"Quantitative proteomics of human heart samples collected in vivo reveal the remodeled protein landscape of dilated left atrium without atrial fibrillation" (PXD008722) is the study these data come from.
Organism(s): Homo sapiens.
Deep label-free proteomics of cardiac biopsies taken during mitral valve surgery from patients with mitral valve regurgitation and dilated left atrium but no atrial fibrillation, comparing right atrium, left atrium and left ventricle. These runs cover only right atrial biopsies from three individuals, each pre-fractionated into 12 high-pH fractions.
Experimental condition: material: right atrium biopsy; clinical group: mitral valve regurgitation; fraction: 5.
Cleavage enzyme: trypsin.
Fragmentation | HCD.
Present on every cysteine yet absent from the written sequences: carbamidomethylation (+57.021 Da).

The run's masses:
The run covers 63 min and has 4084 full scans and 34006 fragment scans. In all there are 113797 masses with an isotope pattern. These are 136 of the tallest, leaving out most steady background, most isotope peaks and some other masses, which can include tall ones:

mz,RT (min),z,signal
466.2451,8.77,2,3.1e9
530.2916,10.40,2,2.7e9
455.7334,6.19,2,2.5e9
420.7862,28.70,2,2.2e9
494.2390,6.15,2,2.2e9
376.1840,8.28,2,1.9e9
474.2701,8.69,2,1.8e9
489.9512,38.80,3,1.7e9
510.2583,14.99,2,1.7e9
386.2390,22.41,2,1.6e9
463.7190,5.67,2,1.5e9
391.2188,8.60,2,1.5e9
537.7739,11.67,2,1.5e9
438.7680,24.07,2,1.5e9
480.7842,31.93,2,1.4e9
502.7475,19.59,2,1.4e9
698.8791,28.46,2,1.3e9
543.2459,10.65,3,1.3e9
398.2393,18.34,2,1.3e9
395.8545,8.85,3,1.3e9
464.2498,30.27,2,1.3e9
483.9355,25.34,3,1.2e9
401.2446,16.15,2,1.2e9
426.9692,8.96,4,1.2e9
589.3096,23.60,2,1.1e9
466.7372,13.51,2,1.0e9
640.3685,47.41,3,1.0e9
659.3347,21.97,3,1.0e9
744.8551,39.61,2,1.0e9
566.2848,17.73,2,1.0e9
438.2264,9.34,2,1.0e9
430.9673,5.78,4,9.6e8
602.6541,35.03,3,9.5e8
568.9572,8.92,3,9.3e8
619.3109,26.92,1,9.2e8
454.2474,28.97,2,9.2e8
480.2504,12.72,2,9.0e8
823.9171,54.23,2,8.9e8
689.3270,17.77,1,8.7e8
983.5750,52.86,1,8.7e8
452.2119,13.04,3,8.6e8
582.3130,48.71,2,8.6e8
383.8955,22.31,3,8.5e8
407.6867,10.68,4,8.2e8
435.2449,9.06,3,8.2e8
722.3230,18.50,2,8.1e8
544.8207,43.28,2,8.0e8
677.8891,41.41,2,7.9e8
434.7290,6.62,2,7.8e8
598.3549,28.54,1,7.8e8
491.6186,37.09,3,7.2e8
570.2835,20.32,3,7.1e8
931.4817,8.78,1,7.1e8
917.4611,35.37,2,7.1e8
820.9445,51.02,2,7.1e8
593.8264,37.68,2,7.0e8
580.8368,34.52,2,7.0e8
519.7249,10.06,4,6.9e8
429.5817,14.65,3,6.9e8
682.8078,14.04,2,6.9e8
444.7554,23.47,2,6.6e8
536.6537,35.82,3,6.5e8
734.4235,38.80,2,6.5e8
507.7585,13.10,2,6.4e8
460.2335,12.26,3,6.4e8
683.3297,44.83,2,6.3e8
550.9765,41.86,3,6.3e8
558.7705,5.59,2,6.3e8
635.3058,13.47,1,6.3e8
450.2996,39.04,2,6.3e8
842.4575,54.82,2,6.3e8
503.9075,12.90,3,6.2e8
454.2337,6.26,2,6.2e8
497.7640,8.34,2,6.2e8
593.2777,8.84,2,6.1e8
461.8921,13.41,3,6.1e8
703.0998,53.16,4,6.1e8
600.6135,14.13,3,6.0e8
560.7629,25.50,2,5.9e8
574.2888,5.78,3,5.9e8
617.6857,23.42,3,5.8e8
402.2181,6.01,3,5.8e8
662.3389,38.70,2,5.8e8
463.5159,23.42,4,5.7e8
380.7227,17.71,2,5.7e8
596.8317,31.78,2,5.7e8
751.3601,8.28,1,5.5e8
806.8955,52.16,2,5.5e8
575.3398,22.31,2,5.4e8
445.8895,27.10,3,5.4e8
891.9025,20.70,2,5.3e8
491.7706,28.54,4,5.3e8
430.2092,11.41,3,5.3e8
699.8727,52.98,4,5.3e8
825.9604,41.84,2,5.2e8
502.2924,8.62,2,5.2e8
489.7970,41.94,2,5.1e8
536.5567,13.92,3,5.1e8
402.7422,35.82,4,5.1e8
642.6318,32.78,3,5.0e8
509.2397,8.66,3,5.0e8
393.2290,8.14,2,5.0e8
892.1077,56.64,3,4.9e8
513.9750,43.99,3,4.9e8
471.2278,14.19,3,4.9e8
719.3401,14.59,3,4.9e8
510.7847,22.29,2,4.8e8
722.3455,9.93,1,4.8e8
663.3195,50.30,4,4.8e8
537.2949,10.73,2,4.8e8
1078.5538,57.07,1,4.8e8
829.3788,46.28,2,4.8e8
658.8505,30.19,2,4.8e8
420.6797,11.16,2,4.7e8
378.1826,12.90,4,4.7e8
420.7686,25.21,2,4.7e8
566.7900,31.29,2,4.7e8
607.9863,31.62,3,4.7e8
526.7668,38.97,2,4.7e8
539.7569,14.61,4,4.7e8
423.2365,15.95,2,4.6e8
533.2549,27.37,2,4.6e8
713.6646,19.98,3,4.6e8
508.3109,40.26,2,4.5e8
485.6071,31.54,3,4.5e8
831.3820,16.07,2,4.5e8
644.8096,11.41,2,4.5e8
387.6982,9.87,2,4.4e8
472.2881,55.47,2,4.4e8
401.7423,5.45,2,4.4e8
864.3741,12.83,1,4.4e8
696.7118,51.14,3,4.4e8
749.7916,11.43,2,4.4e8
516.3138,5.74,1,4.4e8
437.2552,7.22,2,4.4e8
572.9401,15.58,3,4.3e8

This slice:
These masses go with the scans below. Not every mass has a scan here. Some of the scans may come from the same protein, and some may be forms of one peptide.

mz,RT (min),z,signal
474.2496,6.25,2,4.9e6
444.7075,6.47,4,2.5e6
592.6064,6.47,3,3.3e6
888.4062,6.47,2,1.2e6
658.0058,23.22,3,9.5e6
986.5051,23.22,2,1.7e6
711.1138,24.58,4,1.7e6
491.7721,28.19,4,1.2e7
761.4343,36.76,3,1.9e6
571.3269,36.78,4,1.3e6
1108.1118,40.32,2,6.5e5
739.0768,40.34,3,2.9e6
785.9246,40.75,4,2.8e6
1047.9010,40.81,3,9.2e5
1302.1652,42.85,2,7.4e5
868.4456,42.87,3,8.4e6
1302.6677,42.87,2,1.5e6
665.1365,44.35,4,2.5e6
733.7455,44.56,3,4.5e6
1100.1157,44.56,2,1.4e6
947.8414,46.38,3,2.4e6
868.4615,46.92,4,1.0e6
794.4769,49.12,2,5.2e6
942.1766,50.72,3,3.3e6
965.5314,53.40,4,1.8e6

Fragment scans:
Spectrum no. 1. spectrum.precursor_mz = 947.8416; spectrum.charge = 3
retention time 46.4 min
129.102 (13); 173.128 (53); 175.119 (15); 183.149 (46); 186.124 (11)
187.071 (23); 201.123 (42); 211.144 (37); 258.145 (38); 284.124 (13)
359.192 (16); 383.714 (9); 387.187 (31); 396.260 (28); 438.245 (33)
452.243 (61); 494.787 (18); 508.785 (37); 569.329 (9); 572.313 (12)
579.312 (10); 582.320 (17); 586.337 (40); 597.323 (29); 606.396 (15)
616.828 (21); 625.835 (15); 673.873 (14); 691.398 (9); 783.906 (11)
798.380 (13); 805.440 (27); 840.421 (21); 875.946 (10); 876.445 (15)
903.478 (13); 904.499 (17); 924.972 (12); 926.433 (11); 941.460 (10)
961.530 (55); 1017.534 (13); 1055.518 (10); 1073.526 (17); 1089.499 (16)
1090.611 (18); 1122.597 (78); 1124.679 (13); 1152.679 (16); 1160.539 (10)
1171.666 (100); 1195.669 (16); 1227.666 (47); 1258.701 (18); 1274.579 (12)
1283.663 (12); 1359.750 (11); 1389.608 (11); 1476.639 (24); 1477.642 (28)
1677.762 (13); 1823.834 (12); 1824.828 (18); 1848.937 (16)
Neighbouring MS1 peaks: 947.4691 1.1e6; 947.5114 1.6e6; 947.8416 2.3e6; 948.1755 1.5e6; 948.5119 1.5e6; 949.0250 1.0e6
Peptide matches:
1. SLGEPLPIGKPASSM[Oxidation]TSPLGVNSSASVIK via the M+1 peak	98%
Protein: Nascent polypeptide-associated complex subunit alpha, muscle-specific form (NACA, E9PAV3)
Identified fragments: 129.102 = y1-H2O | 173.128 = a2 | 183.149 = internal PL-CO | 186.124 = internal GK | 187.071 = internal GE | 201.123 = b2 | 211.144 = internal PL | 258.145 = b3 | 284.124 = internal GEP | 359.192 = a4 | 387.187 = b4 | 396.260 = internal PIGK | 569.329 = a6 | 579.312 = b6-H2O | 586.337 = y12++ | 597.323 = b6 | 606.396 = internal PLPIGK | 691.398 = y7 | 805.440 = y8 | 876.445 = y18++ | 924.972 = y19++ | 961.530 = y10 | 1017.534 = y21++ | 1122.597 = y23++ | 1171.666 = y12 | 1195.669 = y25-CH4SO++ | 1227.666 = y25++ | 1258.701 = y13 | 1283.663 = y26-NH3++ | 1359.750 = y14 | 1848.937 = y19

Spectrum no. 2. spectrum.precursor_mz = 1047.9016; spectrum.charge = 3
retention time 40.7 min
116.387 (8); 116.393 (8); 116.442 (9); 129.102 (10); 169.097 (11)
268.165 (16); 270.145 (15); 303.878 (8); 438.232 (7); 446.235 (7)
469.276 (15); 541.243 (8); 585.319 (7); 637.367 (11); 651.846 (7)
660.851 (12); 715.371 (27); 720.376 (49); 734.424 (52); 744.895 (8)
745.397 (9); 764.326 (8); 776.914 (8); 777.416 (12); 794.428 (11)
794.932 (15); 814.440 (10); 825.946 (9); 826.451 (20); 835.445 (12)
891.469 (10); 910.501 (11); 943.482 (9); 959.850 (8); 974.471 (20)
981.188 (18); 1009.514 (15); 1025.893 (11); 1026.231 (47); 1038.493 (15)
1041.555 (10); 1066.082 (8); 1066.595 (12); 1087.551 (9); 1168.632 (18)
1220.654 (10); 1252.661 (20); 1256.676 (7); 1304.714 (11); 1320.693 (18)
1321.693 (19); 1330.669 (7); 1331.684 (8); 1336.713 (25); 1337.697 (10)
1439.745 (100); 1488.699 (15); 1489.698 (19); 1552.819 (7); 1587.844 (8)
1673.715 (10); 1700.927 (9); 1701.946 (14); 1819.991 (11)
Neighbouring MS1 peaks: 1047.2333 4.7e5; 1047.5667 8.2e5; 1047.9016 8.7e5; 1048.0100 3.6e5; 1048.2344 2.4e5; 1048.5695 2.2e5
Peptide matches:
1. KAPATPAPM[Oxidation]GAPTLPAVIPSSPKEVPATPSSR via the M+2 peak	85%
Protein: Nascent polypeptide-associated complex subunit alpha, muscle-specific form (NACA, E9PAV3)
Identified fragments: 169.097 = internal AP | 268.165 = internal PAV | 270.145 = internal PAT | 438.232 = internal PATPA | 446.235 = y4 | 469.276 = b5 | 541.243 = internal PAPM[Oxidation]GA | 637.367 = b7 | 651.846 = b14-H2O++ | 660.851 = b14++ | 715.371 = y7 | 720.376 = y14++ | 734.424 = b8 | 744.895 = b16++ | 745.397 = b16++ M+1 | 776.914 = y15++ | 777.416 = y15++ M+1 | 794.428 = b17++ | 794.932 = b17++ M+1 | 814.440 = y8 | 826.451 = y16++ | 910.501 = y18++ | 943.482 = y9 | 1009.514 = b11 | 1025.893 = parent-CH4SO+++ | 1026.231 = parent-CH4SO+++ M+1 | 1041.555 = parent-NH3+++ | 1066.082 = y21++ | 1168.632 = y11 | 1320.693 = b14 | 1321.693 = b14 M+1 | 1439.745 = y14 | 1552.819 = y15 | 1587.844 = b17 | 1700.927 = b18 | 1819.991 = y18

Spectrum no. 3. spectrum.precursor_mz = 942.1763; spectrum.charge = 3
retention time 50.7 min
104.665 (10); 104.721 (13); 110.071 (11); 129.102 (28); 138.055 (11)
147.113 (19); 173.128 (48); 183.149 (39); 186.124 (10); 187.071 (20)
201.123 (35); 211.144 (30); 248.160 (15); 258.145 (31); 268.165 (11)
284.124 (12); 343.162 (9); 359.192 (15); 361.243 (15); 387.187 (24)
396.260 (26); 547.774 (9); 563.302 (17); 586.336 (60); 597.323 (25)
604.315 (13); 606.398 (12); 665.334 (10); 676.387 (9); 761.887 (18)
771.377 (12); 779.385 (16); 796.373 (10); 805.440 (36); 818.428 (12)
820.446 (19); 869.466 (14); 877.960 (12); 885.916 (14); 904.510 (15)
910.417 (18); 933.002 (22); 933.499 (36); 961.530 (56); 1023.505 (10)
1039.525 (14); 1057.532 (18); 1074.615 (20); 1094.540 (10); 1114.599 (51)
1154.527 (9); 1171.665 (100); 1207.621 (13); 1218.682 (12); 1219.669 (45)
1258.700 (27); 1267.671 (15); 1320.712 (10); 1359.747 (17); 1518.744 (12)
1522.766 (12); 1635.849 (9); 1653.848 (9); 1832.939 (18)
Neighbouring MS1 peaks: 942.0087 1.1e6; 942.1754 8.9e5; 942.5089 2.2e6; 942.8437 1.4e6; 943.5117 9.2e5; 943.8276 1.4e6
Peptide matches:
1. SLGEPLPIGKPASSMTSPLGVNSSASVIK	90%
Protein: Nascent polypeptide-associated complex subunit alpha, muscle-specific form (NACA, E9PAV3)
Identified fragments: 129.102 = y1-H2O | 147.113 = y1 | 173.128 = a2 | 183.149 = internal PL-CO | 186.124 = internal GK | 187.071 = internal GE | 201.123 = b2 | 211.144 = internal PL | 258.145 = b3 | 268.165 = internal PIG | 284.124 = internal GEP | 343.162 = internal PASS | 359.192 = a4 | 387.187 = b4 | 396.260 = internal PIGK | 586.336 = y12++ | 597.323 = b6 | 606.398 = internal PLPIGK | 805.440 = y8 | 818.428 = b17-H2O++ | 904.510 = y9 | 961.530 = y10 | 1074.615 = y11 | 1114.599 = y23++ | 1171.665 = y12 | 1219.669 = y25++ | 1258.700 = y13 | 1359.747 = y14 | 1635.849 = b17-H2O | 1653.848 = b17 | 1832.939 = y19

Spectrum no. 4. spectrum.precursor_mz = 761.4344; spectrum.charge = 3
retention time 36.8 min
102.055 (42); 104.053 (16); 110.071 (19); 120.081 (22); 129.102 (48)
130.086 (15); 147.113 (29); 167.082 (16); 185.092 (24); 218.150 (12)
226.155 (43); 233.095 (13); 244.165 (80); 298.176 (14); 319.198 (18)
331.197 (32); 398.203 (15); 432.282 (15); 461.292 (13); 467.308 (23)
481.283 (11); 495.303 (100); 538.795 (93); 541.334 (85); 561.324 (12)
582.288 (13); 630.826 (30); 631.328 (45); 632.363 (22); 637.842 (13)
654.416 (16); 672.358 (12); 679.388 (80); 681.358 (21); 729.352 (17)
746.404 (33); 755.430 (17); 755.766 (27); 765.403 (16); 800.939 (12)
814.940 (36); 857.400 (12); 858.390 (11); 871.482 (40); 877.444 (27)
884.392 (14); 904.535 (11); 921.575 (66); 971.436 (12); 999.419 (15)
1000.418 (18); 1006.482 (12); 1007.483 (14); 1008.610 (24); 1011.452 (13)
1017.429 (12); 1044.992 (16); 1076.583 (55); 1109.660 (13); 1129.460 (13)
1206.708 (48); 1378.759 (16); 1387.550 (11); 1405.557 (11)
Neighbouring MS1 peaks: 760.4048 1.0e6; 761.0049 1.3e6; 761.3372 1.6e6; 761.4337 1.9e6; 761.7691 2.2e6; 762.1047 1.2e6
Peptide matches:
1. RGPAIPSPKGDPTSPAVIPLSPK	99%
Protein: Nascent polypeptide-associated complex subunit alpha, muscle-specific form (NACA, E9PAV3)
Identified fragments: 129.102 = y1-H2O | 130.086 = y1-NH3 | 147.113 = y1 | 167.082 = internal PS-H2O | 185.092 = internal PS | 226.155 = y2-H2O | 244.165 = y2 | 298.176 = internal IPS | 319.198 = y6-NH3++ | 331.197 = y3 | 398.203 = internal PKGD | 461.292 = y9++ | 467.308 = a5 | 481.283 = b10++ | 495.303 = b5 | 538.795 = b11++ | 541.334 = y5 | 582.288 = internal PSPKGD | 637.842 = b13++ | 654.416 = y6 | 672.358 = b14-H2O++ | 679.388 = b7 | 681.358 = b14++ | 755.430 = parent-H2O+++ | 755.766 = parent-H2O+++ M+1 | 765.403 = b16++ | 814.940 = b17++ | 871.482 = b18++ | 904.535 = b9 | 921.575 = y9 | 1008.610 = y10 | 1076.583 = b11 | 1109.660 = y11 | 1206.708 = y12 | 1378.759 = y14

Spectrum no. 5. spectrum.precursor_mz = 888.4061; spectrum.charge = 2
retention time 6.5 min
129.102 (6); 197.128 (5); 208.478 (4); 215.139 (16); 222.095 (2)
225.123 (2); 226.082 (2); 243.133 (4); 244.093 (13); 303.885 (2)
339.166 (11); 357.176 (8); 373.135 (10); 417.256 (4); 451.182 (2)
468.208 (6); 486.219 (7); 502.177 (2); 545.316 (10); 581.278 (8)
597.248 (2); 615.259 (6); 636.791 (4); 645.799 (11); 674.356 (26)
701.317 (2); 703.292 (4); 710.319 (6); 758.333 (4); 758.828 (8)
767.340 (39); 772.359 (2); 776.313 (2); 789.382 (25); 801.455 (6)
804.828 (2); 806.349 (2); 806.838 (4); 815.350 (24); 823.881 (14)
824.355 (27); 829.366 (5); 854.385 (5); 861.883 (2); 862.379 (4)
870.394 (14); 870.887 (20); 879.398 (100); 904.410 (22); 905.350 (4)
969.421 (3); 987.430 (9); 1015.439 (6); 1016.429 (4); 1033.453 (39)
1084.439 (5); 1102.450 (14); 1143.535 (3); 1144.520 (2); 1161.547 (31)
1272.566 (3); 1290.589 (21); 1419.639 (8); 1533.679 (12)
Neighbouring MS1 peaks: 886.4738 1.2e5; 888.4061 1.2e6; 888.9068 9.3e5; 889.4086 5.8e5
Peptide matches:
1. EINEEKEDDEQNRK	99%
Protein: Palmdelphin (PALMD, Q9NP74)
Identified fragments: 129.102 = y1-H2O | 215.139 = a2 | 225.123 = b2-H2O | 226.082 = internal NE-H2O | 243.133 = b2 | 244.093 = internal NE | 339.166 = b3-H2O | 357.176 = b3 | 373.135 = internal NEE | 417.256 = y3 | 468.208 = b4-H2O | 486.219 = b4 | 545.316 = y4 | 581.278 = y9++ | 597.248 = b5-H2O | 615.259 = b5 | 636.791 = y10-H2O++ | 645.799 = y10++ | 674.356 = y5 | 701.317 = y11-H2O++ | 710.319 = y11++ | 758.333 = y12-H2O++ | 758.828 = y12-NH3++ | 767.340 = y12++ | 772.359 = y6-NH3 | 789.382 = y6 | 806.349 = b13-H2O++ | 806.838 = b13-NH3++ | 815.350 = b13++ | 823.881 = y13++ | 854.385 = b7-H2O | 879.398 = parent-H2O++ | 904.410 = y7 | 969.421 = b8-H2O | 987.430 = b8 | 1015.439 = y8-H2O | 1016.429 = y8-NH3 | 1033.453 = y8 | 1084.439 = b9-H2O | 1102.450 = b9 | 1143.535 = y9-H2O | 1144.520 = y9-NH3 | 1161.547 = y9 | 1290.589 = y10 | 1419.639 = y11 | 1533.679 = y12

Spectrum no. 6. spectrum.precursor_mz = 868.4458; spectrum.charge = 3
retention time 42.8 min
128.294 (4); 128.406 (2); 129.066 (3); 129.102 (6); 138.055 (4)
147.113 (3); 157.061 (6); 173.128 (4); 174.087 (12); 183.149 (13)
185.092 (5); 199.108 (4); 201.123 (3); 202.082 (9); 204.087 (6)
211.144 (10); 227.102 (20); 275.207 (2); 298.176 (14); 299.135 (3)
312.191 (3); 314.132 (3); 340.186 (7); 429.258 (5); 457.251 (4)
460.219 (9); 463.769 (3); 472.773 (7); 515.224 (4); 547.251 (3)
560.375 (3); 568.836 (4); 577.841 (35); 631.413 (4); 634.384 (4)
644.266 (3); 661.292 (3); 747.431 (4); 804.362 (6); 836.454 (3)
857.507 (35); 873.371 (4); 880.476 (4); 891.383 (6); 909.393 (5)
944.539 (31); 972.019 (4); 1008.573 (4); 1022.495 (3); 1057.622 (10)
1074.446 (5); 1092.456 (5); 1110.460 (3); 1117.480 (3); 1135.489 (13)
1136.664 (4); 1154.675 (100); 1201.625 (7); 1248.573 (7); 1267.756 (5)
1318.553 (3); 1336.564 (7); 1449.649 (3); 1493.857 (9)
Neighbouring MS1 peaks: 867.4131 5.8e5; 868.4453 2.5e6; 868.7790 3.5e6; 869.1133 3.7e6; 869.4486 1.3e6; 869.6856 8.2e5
Peptide matches:
1. NSPSFQSTSSSPEIPLSPEATLAKK	99%
Protein: Nascent polypeptide-associated complex subunit alpha, muscle-specific form (NACA, E9PAV3)
Identified fragments: 129.102 = y1-H2O | 147.113 = y1 | 173.128 = internal LS-CO | 174.087 = a2 | 183.149 = internal IP-CO | 185.092 = internal SP | 199.108 = internal PE-CO | 201.123 = internal LS | 202.082 = b2 | 211.144 = internal IP | 227.102 = internal PE | 275.207 = y2 | 298.176 = internal PLS | 299.135 = b3 | 314.132 = internal SPE | 340.186 = internal PEI | 429.258 = y8++ | 460.219 = internal PSFQ | 463.769 = y9-H2O++ | 472.773 = y9++ | 515.224 = b5-H2O | 547.251 = internal PSFQS | 560.375 = y5 | 568.836 = y11-H2O++ | 577.841 = y11++ | 631.413 = y6 | 634.384 = y12++ | 644.266 = b6-NH3 | 661.292 = b6 | 747.431 = y14++ | 857.507 = y8 | 944.539 = y9 | 972.019 = y19++ | 1057.622 = y10 | 1092.456 = b11-H2O | 1110.460 = b11 | 1136.664 = y11-H2O | 1154.675 = y11 | 1201.625 = y23++ | 1267.756 = y12 | 1318.553 = b13-H2O | 1336.564 = b13 | 1449.649 = b14 | 1493.857 = y14

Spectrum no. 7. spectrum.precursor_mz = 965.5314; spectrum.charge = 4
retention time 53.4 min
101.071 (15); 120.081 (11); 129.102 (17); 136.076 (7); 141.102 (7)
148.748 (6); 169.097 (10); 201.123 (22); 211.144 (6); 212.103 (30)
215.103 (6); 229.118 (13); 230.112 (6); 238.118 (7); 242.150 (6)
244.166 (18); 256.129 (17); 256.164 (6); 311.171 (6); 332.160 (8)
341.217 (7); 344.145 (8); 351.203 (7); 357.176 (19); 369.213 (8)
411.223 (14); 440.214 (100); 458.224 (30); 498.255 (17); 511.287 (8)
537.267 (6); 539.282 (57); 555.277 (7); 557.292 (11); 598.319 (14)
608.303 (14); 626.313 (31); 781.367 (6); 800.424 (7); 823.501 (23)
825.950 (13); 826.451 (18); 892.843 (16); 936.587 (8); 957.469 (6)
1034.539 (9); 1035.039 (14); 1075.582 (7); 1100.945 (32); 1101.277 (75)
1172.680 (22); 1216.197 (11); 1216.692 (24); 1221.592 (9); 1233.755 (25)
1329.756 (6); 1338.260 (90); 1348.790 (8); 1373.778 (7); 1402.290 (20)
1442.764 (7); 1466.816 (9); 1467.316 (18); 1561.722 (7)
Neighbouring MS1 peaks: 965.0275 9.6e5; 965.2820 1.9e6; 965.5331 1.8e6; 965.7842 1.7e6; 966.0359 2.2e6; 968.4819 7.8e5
Peptide matches:
1. DLQTVPASLEGAPFSPAQAGLTTKKDPTVLPLVQAAPK via the M+2 peak	90%
Protein: Nascent polypeptide-associated complex subunit alpha, muscle-specific form (NACA, E9PAV3)
Identified fragments: 101.071 = immonium Q | 120.081 = immonium F | 129.102 = y1-H2O | 141.102 = internal PA-CO | 169.097 = internal PA | 201.123 = a2 | 211.144 = internal LP | 212.103 = internal QT-H2O | 229.118 = b2 | 230.112 = internal QT | 238.118 = internal PAS-H2O | 242.150 = internal LQ | 244.166 = y2 | 256.129 = internal PAS | 332.160 = internal PFS | 341.217 = internal LVQ | 357.176 = b3 | 369.213 = y4-NH3 | 440.214 = b4-H2O | 458.224 = b4 | 498.255 = internal PASLE | 539.282 = b5-H2O | 555.277 = internal PASLEG | 557.292 = b5 | 823.501 = y8 | 936.587 = y9 | 1100.945 = y33+++ | 1101.277 = y33+++ M+1 | 1172.680 = y23++ | 1216.197 = y24++ | 1216.692 = y24++ M+1 | 1233.755 = y12 | 1329.756 = y26-NH3++ | 1338.260 = y26++ | 1348.790 = y13 | 1373.778 = y27++ | 1402.290 = y28++ | 1466.816 = y29++ | 1467.316 = y29++ M+1

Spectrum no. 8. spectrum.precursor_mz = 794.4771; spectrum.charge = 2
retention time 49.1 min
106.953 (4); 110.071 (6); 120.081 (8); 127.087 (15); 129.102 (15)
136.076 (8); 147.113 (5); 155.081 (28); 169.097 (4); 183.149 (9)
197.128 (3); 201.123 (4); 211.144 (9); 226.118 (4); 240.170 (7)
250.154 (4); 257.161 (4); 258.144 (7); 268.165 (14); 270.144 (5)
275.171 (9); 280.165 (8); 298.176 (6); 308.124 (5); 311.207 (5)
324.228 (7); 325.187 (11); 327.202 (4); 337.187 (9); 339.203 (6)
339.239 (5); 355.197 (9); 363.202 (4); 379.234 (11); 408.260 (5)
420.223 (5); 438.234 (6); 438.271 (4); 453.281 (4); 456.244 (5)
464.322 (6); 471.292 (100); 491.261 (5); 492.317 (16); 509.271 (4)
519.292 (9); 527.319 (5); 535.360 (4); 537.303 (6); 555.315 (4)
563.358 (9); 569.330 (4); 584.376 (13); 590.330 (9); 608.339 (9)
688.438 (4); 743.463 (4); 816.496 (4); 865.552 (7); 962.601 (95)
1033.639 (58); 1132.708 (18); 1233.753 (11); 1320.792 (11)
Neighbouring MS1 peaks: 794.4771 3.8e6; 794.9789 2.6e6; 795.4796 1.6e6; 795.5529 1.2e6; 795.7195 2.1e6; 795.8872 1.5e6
Peptide matches:
1. GPLSTVAPAPLLPVQK	99%
Protein: Nascent polypeptide-associated complex subunit alpha, muscle-specific form (NACA, E9PAV3)
Identified fragments: 127.087 = a2 | 129.102 = y1-H2O | 147.113 = y1 | 155.081 = b2 | 169.097 = internal AP | 183.149 = internal PL-CO | 197.128 = internal PV | 201.123 = internal LS | 211.144 = internal PL | 240.170 = a3 | 250.154 = b3-H2O | 257.161 = y2-H2O | 258.144 = y2-NH3 | 268.165 = b3 | 275.171 = y2 | 280.165 = internal PLS-H2O | 298.176 = internal PLS | 324.228 = internal PLL | 325.187 = internal PVQ | 327.202 = a4 | 337.187 = b4-H2O | 339.203 = internal VAPA | 355.197 = b4 | 379.234 = internal PAPL | 438.234 = b5-H2O | 438.271 = internal LPVQ | 453.281 = y4-H2O | 456.244 = b5 | 471.292 = y4 | 492.317 = internal PAPLL | 527.319 = a6 | 537.303 = b6-H2O | 555.315 = b6 | 569.330 = internal PLSTVA | 584.376 = y5 | 608.339 = b7-H2O | 865.552 = y8 | 962.601 = y9 | 1033.639 = y10 | 1132.708 = y11 | 1233.753 = y12 | 1320.792 = y13

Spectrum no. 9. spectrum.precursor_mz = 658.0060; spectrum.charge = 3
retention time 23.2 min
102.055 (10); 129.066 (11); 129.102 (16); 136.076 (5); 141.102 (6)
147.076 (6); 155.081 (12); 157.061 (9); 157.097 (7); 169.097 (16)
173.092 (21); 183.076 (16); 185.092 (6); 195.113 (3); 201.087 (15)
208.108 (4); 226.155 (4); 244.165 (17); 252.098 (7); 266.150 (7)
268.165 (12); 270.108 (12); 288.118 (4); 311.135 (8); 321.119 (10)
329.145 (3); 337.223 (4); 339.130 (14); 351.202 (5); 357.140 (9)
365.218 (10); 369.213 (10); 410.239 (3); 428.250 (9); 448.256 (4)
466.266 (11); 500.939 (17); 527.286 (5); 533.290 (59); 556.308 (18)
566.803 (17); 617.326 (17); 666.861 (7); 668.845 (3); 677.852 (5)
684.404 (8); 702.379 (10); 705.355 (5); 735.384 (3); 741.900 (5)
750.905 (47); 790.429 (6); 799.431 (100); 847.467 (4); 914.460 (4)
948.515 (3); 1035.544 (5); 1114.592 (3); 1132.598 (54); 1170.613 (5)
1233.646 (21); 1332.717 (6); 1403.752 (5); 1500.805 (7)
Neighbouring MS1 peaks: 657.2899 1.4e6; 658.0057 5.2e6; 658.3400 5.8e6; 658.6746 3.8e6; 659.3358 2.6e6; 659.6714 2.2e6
Peptide matches:
1. EASSPPAVTPSTYKGAPSPK	99%
Protein: Nascent polypeptide-associated complex subunit alpha, muscle-specific form (NACA, E9PAV3)
Identified fragments: 102.055 = a1 | 129.066 = internal GA | 129.102 = y1-H2O | 136.076 = immonium Y | 141.102 = internal PA-CO | 157.097 = y3-H2O++ | 169.097 = internal PA | 173.092 = a2 | 183.076 = b2-H2O | 185.092 = internal SP | 195.113 = internal PP | 201.087 = b2 | 226.155 = y2-H2O | 244.165 = y2 | 266.150 = internal PPA | 268.165 = internal PAV | 270.108 = b3-H2O | 288.118 = b3 | 357.140 = b4-H2O | 365.218 = internal PPAV | 369.213 = internal PAVT | 410.239 = y4-H2O | 428.250 = y4 | 466.266 = internal PPAVT | 556.308 = y6 | 566.803 = y11++ | 617.326 = y12++ | 666.861 = y13++ | 684.404 = y7 | 702.379 = y14++ | 741.900 = y15-H2O++ | 750.905 = y15++ | 790.429 = y16-H2O++ | 799.431 = y16++ | 847.467 = y8 | 948.515 = y9 | 1035.544 = y10 | 1114.592 = y11-H2O | 1132.598 = y11 | 1233.646 = y12 | 1332.717 = y13 | 1403.752 = y14 | 1500.805 = y15

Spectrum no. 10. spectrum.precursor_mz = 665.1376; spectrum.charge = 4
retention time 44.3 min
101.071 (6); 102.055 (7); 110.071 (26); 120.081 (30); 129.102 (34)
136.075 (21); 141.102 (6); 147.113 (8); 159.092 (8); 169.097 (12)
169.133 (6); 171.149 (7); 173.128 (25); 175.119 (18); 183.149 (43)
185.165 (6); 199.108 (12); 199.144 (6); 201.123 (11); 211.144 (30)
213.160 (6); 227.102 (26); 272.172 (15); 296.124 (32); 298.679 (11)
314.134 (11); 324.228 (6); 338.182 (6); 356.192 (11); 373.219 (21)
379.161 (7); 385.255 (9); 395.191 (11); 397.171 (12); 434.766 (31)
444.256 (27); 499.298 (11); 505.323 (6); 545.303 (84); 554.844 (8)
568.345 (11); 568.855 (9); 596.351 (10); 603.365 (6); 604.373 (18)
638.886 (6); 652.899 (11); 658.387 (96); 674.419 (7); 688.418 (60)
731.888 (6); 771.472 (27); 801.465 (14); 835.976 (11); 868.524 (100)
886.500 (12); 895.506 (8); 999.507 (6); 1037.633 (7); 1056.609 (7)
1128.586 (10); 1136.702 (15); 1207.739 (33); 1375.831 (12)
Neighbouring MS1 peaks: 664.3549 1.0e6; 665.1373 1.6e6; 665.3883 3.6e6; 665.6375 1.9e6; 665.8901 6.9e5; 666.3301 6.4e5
Peptide matches:
1. KGPTALKEVLVAPAPESTPIITAPTR	99%
Protein: Nascent polypeptide-associated complex subunit alpha, muscle-specific form (NACA, E9PAV3)
Identified fragments: 102.055 = immonium E | 169.097 = b2-NH3 | 175.119 = y1 | 183.149 = internal PI-CO | 185.165 = internal VL-CO | 199.108 = internal PT | 211.144 = internal PI | 213.160 = internal VL | 227.102 = internal PE | 296.124 = internal PES-H2O | 314.134 = internal PES | 324.228 = internal PII | 356.192 = y3-NH3 | 373.219 = y3 | 395.191 = internal PAPE | 434.766 = y8++ | 444.256 = y4 | 545.303 = y5 | 568.345 = b6 | 568.855 = b11++ | 604.373 = b12++ | 652.899 = b13++ | 658.387 = y6 | 688.418 = b14++ | 771.472 = y7 | 801.465 = b16++ | 835.976 = b17-H2O++ | 868.524 = y8 | 886.500 = b18-H2O++ | 895.506 = b18++ | 1037.633 = b10 | 1056.609 = y10 | 1136.702 = b11 | 1207.739 = b12 | 1375.831 = b14

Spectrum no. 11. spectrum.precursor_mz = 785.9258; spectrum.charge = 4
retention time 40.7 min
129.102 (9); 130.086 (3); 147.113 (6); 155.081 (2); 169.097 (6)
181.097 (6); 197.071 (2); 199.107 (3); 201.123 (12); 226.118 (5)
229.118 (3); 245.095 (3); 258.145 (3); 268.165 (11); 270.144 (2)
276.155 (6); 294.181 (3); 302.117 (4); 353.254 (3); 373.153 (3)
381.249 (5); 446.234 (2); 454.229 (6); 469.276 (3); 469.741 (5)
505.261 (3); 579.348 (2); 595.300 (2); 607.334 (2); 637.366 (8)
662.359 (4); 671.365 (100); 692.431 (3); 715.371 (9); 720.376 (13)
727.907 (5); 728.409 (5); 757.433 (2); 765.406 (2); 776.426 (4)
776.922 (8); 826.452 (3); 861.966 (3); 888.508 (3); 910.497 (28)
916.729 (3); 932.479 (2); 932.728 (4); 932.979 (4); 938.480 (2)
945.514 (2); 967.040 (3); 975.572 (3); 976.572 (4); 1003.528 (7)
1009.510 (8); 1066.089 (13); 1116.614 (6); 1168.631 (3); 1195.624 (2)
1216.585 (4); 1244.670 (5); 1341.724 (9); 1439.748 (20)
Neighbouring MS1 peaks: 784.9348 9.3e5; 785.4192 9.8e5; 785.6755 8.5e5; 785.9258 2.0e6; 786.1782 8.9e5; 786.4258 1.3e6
Peptide matches:
1. KAPATPAPM[Oxidation]GAPTLPAVIPSSPKEVPATPSSR via the M+1 peak	85%
Protein: Nascent polypeptide-associated complex subunit alpha, muscle-specific form (NACA, E9PAV3)
Identified fragments: 226.118 = internal GAP | 268.165 = internal PAV | 270.144 = internal PAT | 302.117 = internal PM[Oxidation]G | 373.153 = internal APM[Oxidation]G | 381.249 = internal LPAV | 446.234 = y4 | 454.229 = internal PATPS | 469.276 = b5 | 469.741 = b10++ | 505.261 = b11++ | 579.348 = internal PTLPAV | 595.300 = b13-H2O++ | 607.334 = y18+++ | 637.366 = b7 | 715.371 = y7 | 720.376 = y14++ | 776.922 = y15++ | 826.452 = y16++ | 861.966 = y17++ | 910.497 = y18++ | 938.480 = b10 | 945.514 = b11-CH4SO | 967.040 = y19++ | 1009.510 = b11 | 1066.089 = y21++ | 1168.631 = y11 | 1439.748 = y14

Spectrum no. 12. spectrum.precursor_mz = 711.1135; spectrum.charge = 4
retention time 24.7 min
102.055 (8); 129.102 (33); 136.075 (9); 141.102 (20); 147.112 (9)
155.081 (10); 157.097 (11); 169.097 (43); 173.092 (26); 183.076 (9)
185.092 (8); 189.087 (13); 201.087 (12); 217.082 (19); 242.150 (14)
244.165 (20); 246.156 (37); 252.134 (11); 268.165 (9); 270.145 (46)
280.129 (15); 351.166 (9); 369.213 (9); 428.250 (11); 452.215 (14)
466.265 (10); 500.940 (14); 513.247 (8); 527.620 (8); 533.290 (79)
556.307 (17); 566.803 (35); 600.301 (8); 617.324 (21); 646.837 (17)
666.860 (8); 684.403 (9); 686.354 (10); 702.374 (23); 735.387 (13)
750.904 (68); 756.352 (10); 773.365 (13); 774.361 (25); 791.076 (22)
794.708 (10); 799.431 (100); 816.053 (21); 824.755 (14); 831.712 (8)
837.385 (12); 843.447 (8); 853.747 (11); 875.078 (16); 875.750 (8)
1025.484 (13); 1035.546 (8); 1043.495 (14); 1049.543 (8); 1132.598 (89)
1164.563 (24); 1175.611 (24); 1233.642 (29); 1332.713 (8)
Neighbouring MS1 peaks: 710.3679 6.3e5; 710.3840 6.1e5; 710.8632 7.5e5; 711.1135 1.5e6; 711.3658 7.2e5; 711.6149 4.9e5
Peptide matches:
1. EAPATPSSKEASSPPAVTPSTYKGAPSPK via the M+1 peak	99%
Protein: Nascent polypeptide-associated complex subunit alpha, muscle-specific form (NACA, E9PAV3)
Identified fragments: 102.055 = a1 | 129.102 = y1-H2O | 136.075 = immonium Y | 141.102 = internal AP-CO | 147.112 = y1 | 157.097 = y3-H2O++ | 169.097 = internal AP | 173.092 = a2 | 183.076 = b2-H2O | 185.092 = internal PS | 189.087 = internal ST | 201.087 = b2 | 244.165 = y2 | 268.165 = internal PAV | 270.145 = a3 | 280.129 = b3-H2O | 351.166 = b4-H2O | 369.213 = internal PAVT | 428.250 = y4 | 452.215 = b5-H2O | 466.265 = internal PPAVT | 500.940 = y15+++ | 533.290 = y16+++ | 556.307 = y6 | 566.803 = y11++ | 600.301 = internal PSSKEA | 617.324 = y12++ | 666.860 = y13++ | 684.403 = y7 | 702.374 = y14++ | 750.904 = y15++ | 791.076 = y24+++ | 799.431 = y16++ | 824.755 = y25+++ | 1035.546 = y10 | 1132.598 = y11 | 1233.642 = y12 | 1332.713 = y13

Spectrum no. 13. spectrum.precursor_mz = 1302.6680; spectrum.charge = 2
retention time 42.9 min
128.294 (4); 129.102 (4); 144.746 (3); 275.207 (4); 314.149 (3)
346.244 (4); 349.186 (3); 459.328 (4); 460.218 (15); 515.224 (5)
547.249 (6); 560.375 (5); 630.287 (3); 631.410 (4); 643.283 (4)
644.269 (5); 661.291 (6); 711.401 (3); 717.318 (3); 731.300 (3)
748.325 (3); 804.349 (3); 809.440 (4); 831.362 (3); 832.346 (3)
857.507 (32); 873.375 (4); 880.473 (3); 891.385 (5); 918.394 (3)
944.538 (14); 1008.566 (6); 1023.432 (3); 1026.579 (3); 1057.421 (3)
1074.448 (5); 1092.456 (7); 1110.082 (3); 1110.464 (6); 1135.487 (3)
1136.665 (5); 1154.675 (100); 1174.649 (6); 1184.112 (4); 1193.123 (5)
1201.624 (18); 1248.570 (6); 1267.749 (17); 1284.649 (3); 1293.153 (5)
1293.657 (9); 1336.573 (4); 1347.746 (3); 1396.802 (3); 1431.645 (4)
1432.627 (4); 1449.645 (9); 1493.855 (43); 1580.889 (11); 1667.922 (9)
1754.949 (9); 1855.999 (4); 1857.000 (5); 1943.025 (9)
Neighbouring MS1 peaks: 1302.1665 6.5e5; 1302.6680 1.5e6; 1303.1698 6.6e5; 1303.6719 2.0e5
Peptide matches:
1. NSPSFQSTSSSPEIPLSPEATLAKK via the M+1 peak	99%
Protein: Nascent polypeptide-associated complex subunit alpha, muscle-specific form (NACA, E9PAV3)
Identified fragments: 129.102 = y1-H2O | 275.207 = y2 | 346.244 = y3 | 459.328 = y4 | 460.218 = internal PSFQ | 515.224 = b5-H2O | 547.249 = internal PSFQS | 560.375 = y5 | 631.410 = y6 | 643.283 = b6-H2O | 644.269 = b6-NH3 | 661.291 = b6 | 731.300 = b7-NH3 | 748.325 = b7 | 831.362 = b8-H2O | 832.346 = b8-NH3 | 857.507 = y8 | 918.394 = b9-H2O | 944.538 = y9 | 1023.432 = b10 | 1092.456 = b11-H2O | 1110.464 = b11 | 1136.665 = y11-H2O | 1154.675 = y11 | 1201.624 = y23++ | 1267.749 = y12 | 1293.153 = parent-H2O++ | 1293.657 = parent-NH3++ | 1336.573 = b13 | 1396.802 = y13 | 1431.645 = b14-H2O | 1432.627 = b14-NH3 | 1449.645 = b14 | 1493.855 = y14 | 1580.889 = y15 | 1667.922 = y16 | 1754.949 = y17 | 1855.999 = y18 | 1857.000 = y18 M+1 | 1943.025 = y19

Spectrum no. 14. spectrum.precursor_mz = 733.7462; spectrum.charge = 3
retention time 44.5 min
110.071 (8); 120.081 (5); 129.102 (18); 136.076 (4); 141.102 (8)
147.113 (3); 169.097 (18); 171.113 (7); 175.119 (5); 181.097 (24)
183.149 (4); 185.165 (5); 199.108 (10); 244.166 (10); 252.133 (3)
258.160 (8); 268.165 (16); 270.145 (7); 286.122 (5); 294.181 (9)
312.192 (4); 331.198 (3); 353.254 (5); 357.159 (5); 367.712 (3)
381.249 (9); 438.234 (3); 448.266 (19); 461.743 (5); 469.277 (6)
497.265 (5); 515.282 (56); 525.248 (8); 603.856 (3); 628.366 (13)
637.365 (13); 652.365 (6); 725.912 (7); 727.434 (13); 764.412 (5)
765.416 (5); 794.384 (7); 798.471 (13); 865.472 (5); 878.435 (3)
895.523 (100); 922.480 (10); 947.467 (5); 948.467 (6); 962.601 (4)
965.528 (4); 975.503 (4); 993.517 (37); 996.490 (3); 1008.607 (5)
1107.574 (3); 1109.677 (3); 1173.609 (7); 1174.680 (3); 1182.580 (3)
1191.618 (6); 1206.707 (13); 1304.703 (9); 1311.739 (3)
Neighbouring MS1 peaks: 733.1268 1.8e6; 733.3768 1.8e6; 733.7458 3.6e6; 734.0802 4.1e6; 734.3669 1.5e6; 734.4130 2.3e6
Peptide matches:
1. KAPATPAPMGAPTLPAVIPSSPK	99%
Protein: Nascent polypeptide-associated complex subunit alpha, muscle-specific form (NACA, E9PAV3)
Identified fragments: 129.102 = y1-H2O | 141.102 = internal AP-CO | 147.113 = y1 | 169.097 = internal AP | 171.113 = internal AV | 181.097 = internal TP-H2O | 199.108 = internal TP | 244.166 = y2 | 252.133 = internal PAT-H2O | 268.165 = internal PAV | 270.145 = internal PAT | 286.122 = internal PMG | 294.181 = internal PTL-H2O | 312.192 = internal PTL | 331.198 = y3 | 357.159 = internal APMG | 367.712 = b8++ | 381.249 = internal LPAV | 438.234 = internal PATPA | 448.266 = y9++ | 461.743 = b10++ | 469.277 = b5 | 497.265 = b11++ | 515.282 = y5 | 525.248 = internal PAPMGA | 603.856 = y12++ | 628.366 = y6 | 637.365 = b7 | 727.434 = y7 | 798.471 = y8 | 895.523 = y9 | 922.480 = b10 | 965.528 = a11 | 975.503 = b11-H2O | 993.517 = b11 | 1008.607 = y10 | 1173.609 = b13-H2O | 1191.618 = b13 | 1206.707 = y12 | 1304.703 = b14

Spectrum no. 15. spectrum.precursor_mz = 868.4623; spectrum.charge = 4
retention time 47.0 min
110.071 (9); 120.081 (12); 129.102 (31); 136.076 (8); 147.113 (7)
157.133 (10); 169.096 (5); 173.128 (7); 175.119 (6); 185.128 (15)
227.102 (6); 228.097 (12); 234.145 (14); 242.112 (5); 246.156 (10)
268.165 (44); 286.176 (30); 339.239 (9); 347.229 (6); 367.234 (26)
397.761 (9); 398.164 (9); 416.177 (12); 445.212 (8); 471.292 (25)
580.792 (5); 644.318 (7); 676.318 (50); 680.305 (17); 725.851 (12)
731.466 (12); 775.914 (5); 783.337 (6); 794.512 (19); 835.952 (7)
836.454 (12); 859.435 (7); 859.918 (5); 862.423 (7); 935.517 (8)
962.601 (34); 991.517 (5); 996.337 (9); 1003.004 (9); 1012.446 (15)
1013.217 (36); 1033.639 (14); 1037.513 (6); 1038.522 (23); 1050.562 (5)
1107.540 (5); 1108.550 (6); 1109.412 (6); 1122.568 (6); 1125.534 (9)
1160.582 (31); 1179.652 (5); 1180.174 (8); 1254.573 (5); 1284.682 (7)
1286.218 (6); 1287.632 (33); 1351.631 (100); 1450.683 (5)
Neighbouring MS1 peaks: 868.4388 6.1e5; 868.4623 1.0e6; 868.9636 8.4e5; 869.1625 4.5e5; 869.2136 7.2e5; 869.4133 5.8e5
Peptide matches:
1. SSATSPPICPDPSAKN[Deamidated]GSKGPLSTVAPAPLLPVQK	45%
Protein: Nascent polypeptide-associated complex subunit alpha, muscle-specific form (NACA, E9PAV3), if the peptide is right
Identified fragments: 129.102 = y1-H2O | 147.113 = y1 | 228.097 = b3-H2O | 397.761 = y7++ | 416.177 = b5-H2O | 471.292 = y4 | 794.512 = y7 | 962.601 = y9 | 1013.217 = y30+++ | 1033.639 = y10

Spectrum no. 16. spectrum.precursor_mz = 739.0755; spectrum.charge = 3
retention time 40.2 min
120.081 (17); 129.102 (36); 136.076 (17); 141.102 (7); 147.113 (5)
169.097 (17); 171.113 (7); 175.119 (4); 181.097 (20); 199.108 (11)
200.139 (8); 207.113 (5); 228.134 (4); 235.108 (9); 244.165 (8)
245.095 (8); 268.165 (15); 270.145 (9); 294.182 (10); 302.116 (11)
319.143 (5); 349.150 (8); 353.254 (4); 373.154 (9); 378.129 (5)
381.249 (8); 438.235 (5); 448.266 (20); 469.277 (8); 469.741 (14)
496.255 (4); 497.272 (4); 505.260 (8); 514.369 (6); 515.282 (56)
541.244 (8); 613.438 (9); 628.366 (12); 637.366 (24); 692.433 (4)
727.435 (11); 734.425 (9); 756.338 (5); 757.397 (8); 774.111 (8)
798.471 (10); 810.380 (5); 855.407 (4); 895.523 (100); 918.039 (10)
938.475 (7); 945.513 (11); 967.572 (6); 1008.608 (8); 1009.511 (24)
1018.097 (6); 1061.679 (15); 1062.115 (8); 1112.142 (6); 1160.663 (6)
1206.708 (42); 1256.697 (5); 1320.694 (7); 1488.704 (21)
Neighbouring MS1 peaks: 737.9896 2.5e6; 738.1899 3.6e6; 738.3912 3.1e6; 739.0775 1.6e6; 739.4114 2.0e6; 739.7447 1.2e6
Compared with scan 14, the neutral mass is about 15.99 Da heavier. Recurring here: that scan's y5, y6, y7, y8, y9, y9++, y10 and y12. Shifted by that mass, divided by the ion's charge: scan 14's b10 to 938.475, b10++ to 469.741, b11 to 1009.511, b11++ to 505.260, b14 to 1320.694.
Peptide matches:
1. KAPATPAPM[Oxidation]GAPTLPAVIPSSPK	99%
Protein: Nascent polypeptide-associated complex subunit alpha, muscle-specific form (NACA, E9PAV3)
Identified fragments: 129.102 = y1-H2O | 141.102 = internal AP-CO | 147.113 = y1 | 169.097 = internal AP | 171.113 = internal AV | 181.097 = internal TP-H2O | 199.108 = internal TP | 200.139 = b2 | 244.165 = y2 | 245.095 = internal PM[Oxidation] | 268.165 = internal PAV | 270.145 = internal PAT | 302.116 = internal PM[Oxidation]G | 373.154 = internal APM[Oxidation]G | 381.249 = internal LPAV | 438.235 = internal PATPA | 448.266 = y9++ | 469.277 = b5 | 469.741 = b10++ | 496.255 = b11-H2O++ | 497.272 = y5-H2O | 505.260 = b11++ | 515.282 = y5 | 541.244 = internal PAPM[Oxidation]GA | 628.366 = y6 | 637.366 = b7 | 727.435 = y7 | 734.425 = b8 | 798.471 = y8 | 895.523 = y9 | 938.475 = b10 | 945.513 = b11-CH4SO | 1008.608 = y10 | 1009.511 = b11 | 1206.708 = y12 | 1256.697 = b14-CH4SO | 1320.694 = b14

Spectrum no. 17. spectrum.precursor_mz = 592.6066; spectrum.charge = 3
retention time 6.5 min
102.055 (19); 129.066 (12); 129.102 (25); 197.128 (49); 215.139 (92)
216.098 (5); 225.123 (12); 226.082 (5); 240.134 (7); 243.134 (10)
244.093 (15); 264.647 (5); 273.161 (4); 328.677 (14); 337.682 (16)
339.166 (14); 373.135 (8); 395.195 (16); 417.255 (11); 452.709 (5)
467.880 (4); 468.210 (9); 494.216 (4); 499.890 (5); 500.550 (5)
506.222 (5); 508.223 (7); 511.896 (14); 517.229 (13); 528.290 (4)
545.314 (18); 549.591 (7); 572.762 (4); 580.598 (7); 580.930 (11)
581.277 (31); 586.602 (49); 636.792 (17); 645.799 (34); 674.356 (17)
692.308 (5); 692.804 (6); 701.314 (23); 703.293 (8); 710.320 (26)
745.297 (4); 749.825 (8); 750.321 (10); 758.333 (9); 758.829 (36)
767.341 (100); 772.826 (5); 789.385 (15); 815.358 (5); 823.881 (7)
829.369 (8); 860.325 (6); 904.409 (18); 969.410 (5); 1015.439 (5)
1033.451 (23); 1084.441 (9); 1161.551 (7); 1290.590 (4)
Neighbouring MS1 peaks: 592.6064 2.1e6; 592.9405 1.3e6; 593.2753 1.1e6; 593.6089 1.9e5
The same neutral mass as scan 5, at another charge and at about the same time. The peaks in common include scan 5's y8, y9, y9++, y10, y10++, y11++, y12++ and y13++.
Peptide matches:
1. EINEEKEDDEQNRK	99%
Protein: Palmdelphin (PALMD, Q9NP74)
Identified fragments: 102.055 = a1 | 129.102 = y1-H2O | 215.139 = a2 | 216.098 = internal NE-CO | 225.123 = b2-H2O | 226.082 = internal NE-H2O | 243.134 = b2 | 244.093 = internal NE | 264.647 = y4-NH3++ | 273.161 = y4++ | 328.677 = y5-H2O++ | 337.682 = y5++ | 339.166 = b3-H2O | 373.135 = internal NEE | 395.195 = y6++ | 417.255 = y3 | 452.709 = y7++ | 468.210 = b4-H2O | 494.216 = b8++ | 508.223 = y8-H2O++ | 511.896 = y12+++ | 517.229 = y8++ | 528.290 = y4-NH3 | 545.314 = y4 | 549.591 = y13+++ | 572.762 = y9-NH3++ | 581.277 = y9++ | 586.602 = parent-H2O+++ | 636.792 = y10-H2O++ | 645.799 = y10++ | 674.356 = y5 | 701.314 = y11-H2O++ | 710.320 = y11++ | 758.333 = y12-H2O++ | 758.829 = y12-NH3++ | 767.341 = y12++ | 789.385 = y6 | 815.358 = b13++ | 823.881 = y13++ | 904.409 = y7 | 969.410 = b8-H2O | 1015.439 = y8-H2O | 1033.451 = y8 | 1084.441 = b9-H2O | 1161.551 = y9 | 1290.590 = y10

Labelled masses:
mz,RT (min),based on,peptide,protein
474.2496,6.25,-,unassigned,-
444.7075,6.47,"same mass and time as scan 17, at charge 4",EINEEKEDDEQNRK,PALMD
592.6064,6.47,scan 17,EINEEKEDDEQNRK,PALMD
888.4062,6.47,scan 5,EINEEKEDDEQNRK,PALMD
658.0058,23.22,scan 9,EASSPPAVTPSTYKGAPSPK,NACA
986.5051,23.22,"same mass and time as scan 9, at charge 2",EASSPPAVTPSTYKGAPSPK,NACA
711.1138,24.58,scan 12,EAPATPSSKEASSPPAVTPSTYKGAPSPK via the M+1 peak,NACA
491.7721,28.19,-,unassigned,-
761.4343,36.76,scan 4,RGPAIPSPKGDPTSPAVIPLSPK,NACA
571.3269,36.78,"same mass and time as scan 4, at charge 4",RGPAIPSPKGDPTSPAVIPLSPK,NACA
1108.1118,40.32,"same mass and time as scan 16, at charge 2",KAPATPAPM[Oxidation]GAPTLPAVIPSSPK,NACA
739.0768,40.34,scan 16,KAPATPAPM[Oxidation]GAPTLPAVIPSSPK,NACA
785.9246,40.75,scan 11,KAPATPAPM[Oxidation]GAPTLPAVIPSSPKEVPATPSSR via the M+1 peak,NACA
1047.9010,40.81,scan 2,KAPATPAPM[Oxidation]GAPTLPAVIPSSPKEVPATPSSR via the M+2 peak,NACA
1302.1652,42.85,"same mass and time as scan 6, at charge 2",NSPSFQSTSSSPEIPLSPEATLAKK,NACA
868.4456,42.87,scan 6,NSPSFQSTSSSPEIPLSPEATLAKK,NACA
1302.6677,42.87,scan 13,NSPSFQSTSSSPEIPLSPEATLAKK via the M+1 peak,NACA
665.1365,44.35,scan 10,KGPTALKEVLVAPAPESTPIITAPTR,NACA
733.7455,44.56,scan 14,KAPATPAPMGAPTLPAVIPSSPK,NACA
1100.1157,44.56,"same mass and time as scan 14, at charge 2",KAPATPAPMGAPTLPAVIPSSPK,NACA
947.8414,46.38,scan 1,SLGEPLPIGKPASSM[Oxidation]TSPLGVNSSASVIK via the M+1 peak,NACA
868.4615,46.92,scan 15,SSATSPPICPDPSAKN[Deamidated]GSKGPLSTVAPAPLLPVQK (only a guess),"NACA, if the peptide is right"
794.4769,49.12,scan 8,GPLSTVAPAPLLPVQK,NACA
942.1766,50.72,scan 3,SLGEPLPIGKPASSMTSPLGVNSSASVIK,NACA
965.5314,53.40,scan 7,DLQTVPASLEGAPFSPAQAGLTTKKDPTVLPLVQAAPK via the M+2 peak,NACA

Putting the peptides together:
- Scans 1, 2, 3, 4, 6, 7, 8, 9, 10, 11, 12, 13, 14 and 16: 10 peptides of Nascent polypeptide-associated complex subunit alpha, muscle-specific form (NACA, E9PAV3). These scans cover residues 531-622, 1391-1413, 1492-1523, 1569-1597, 1676-1701 and 1728-1743 of its 2078 residues. Scan 15 may belong here too.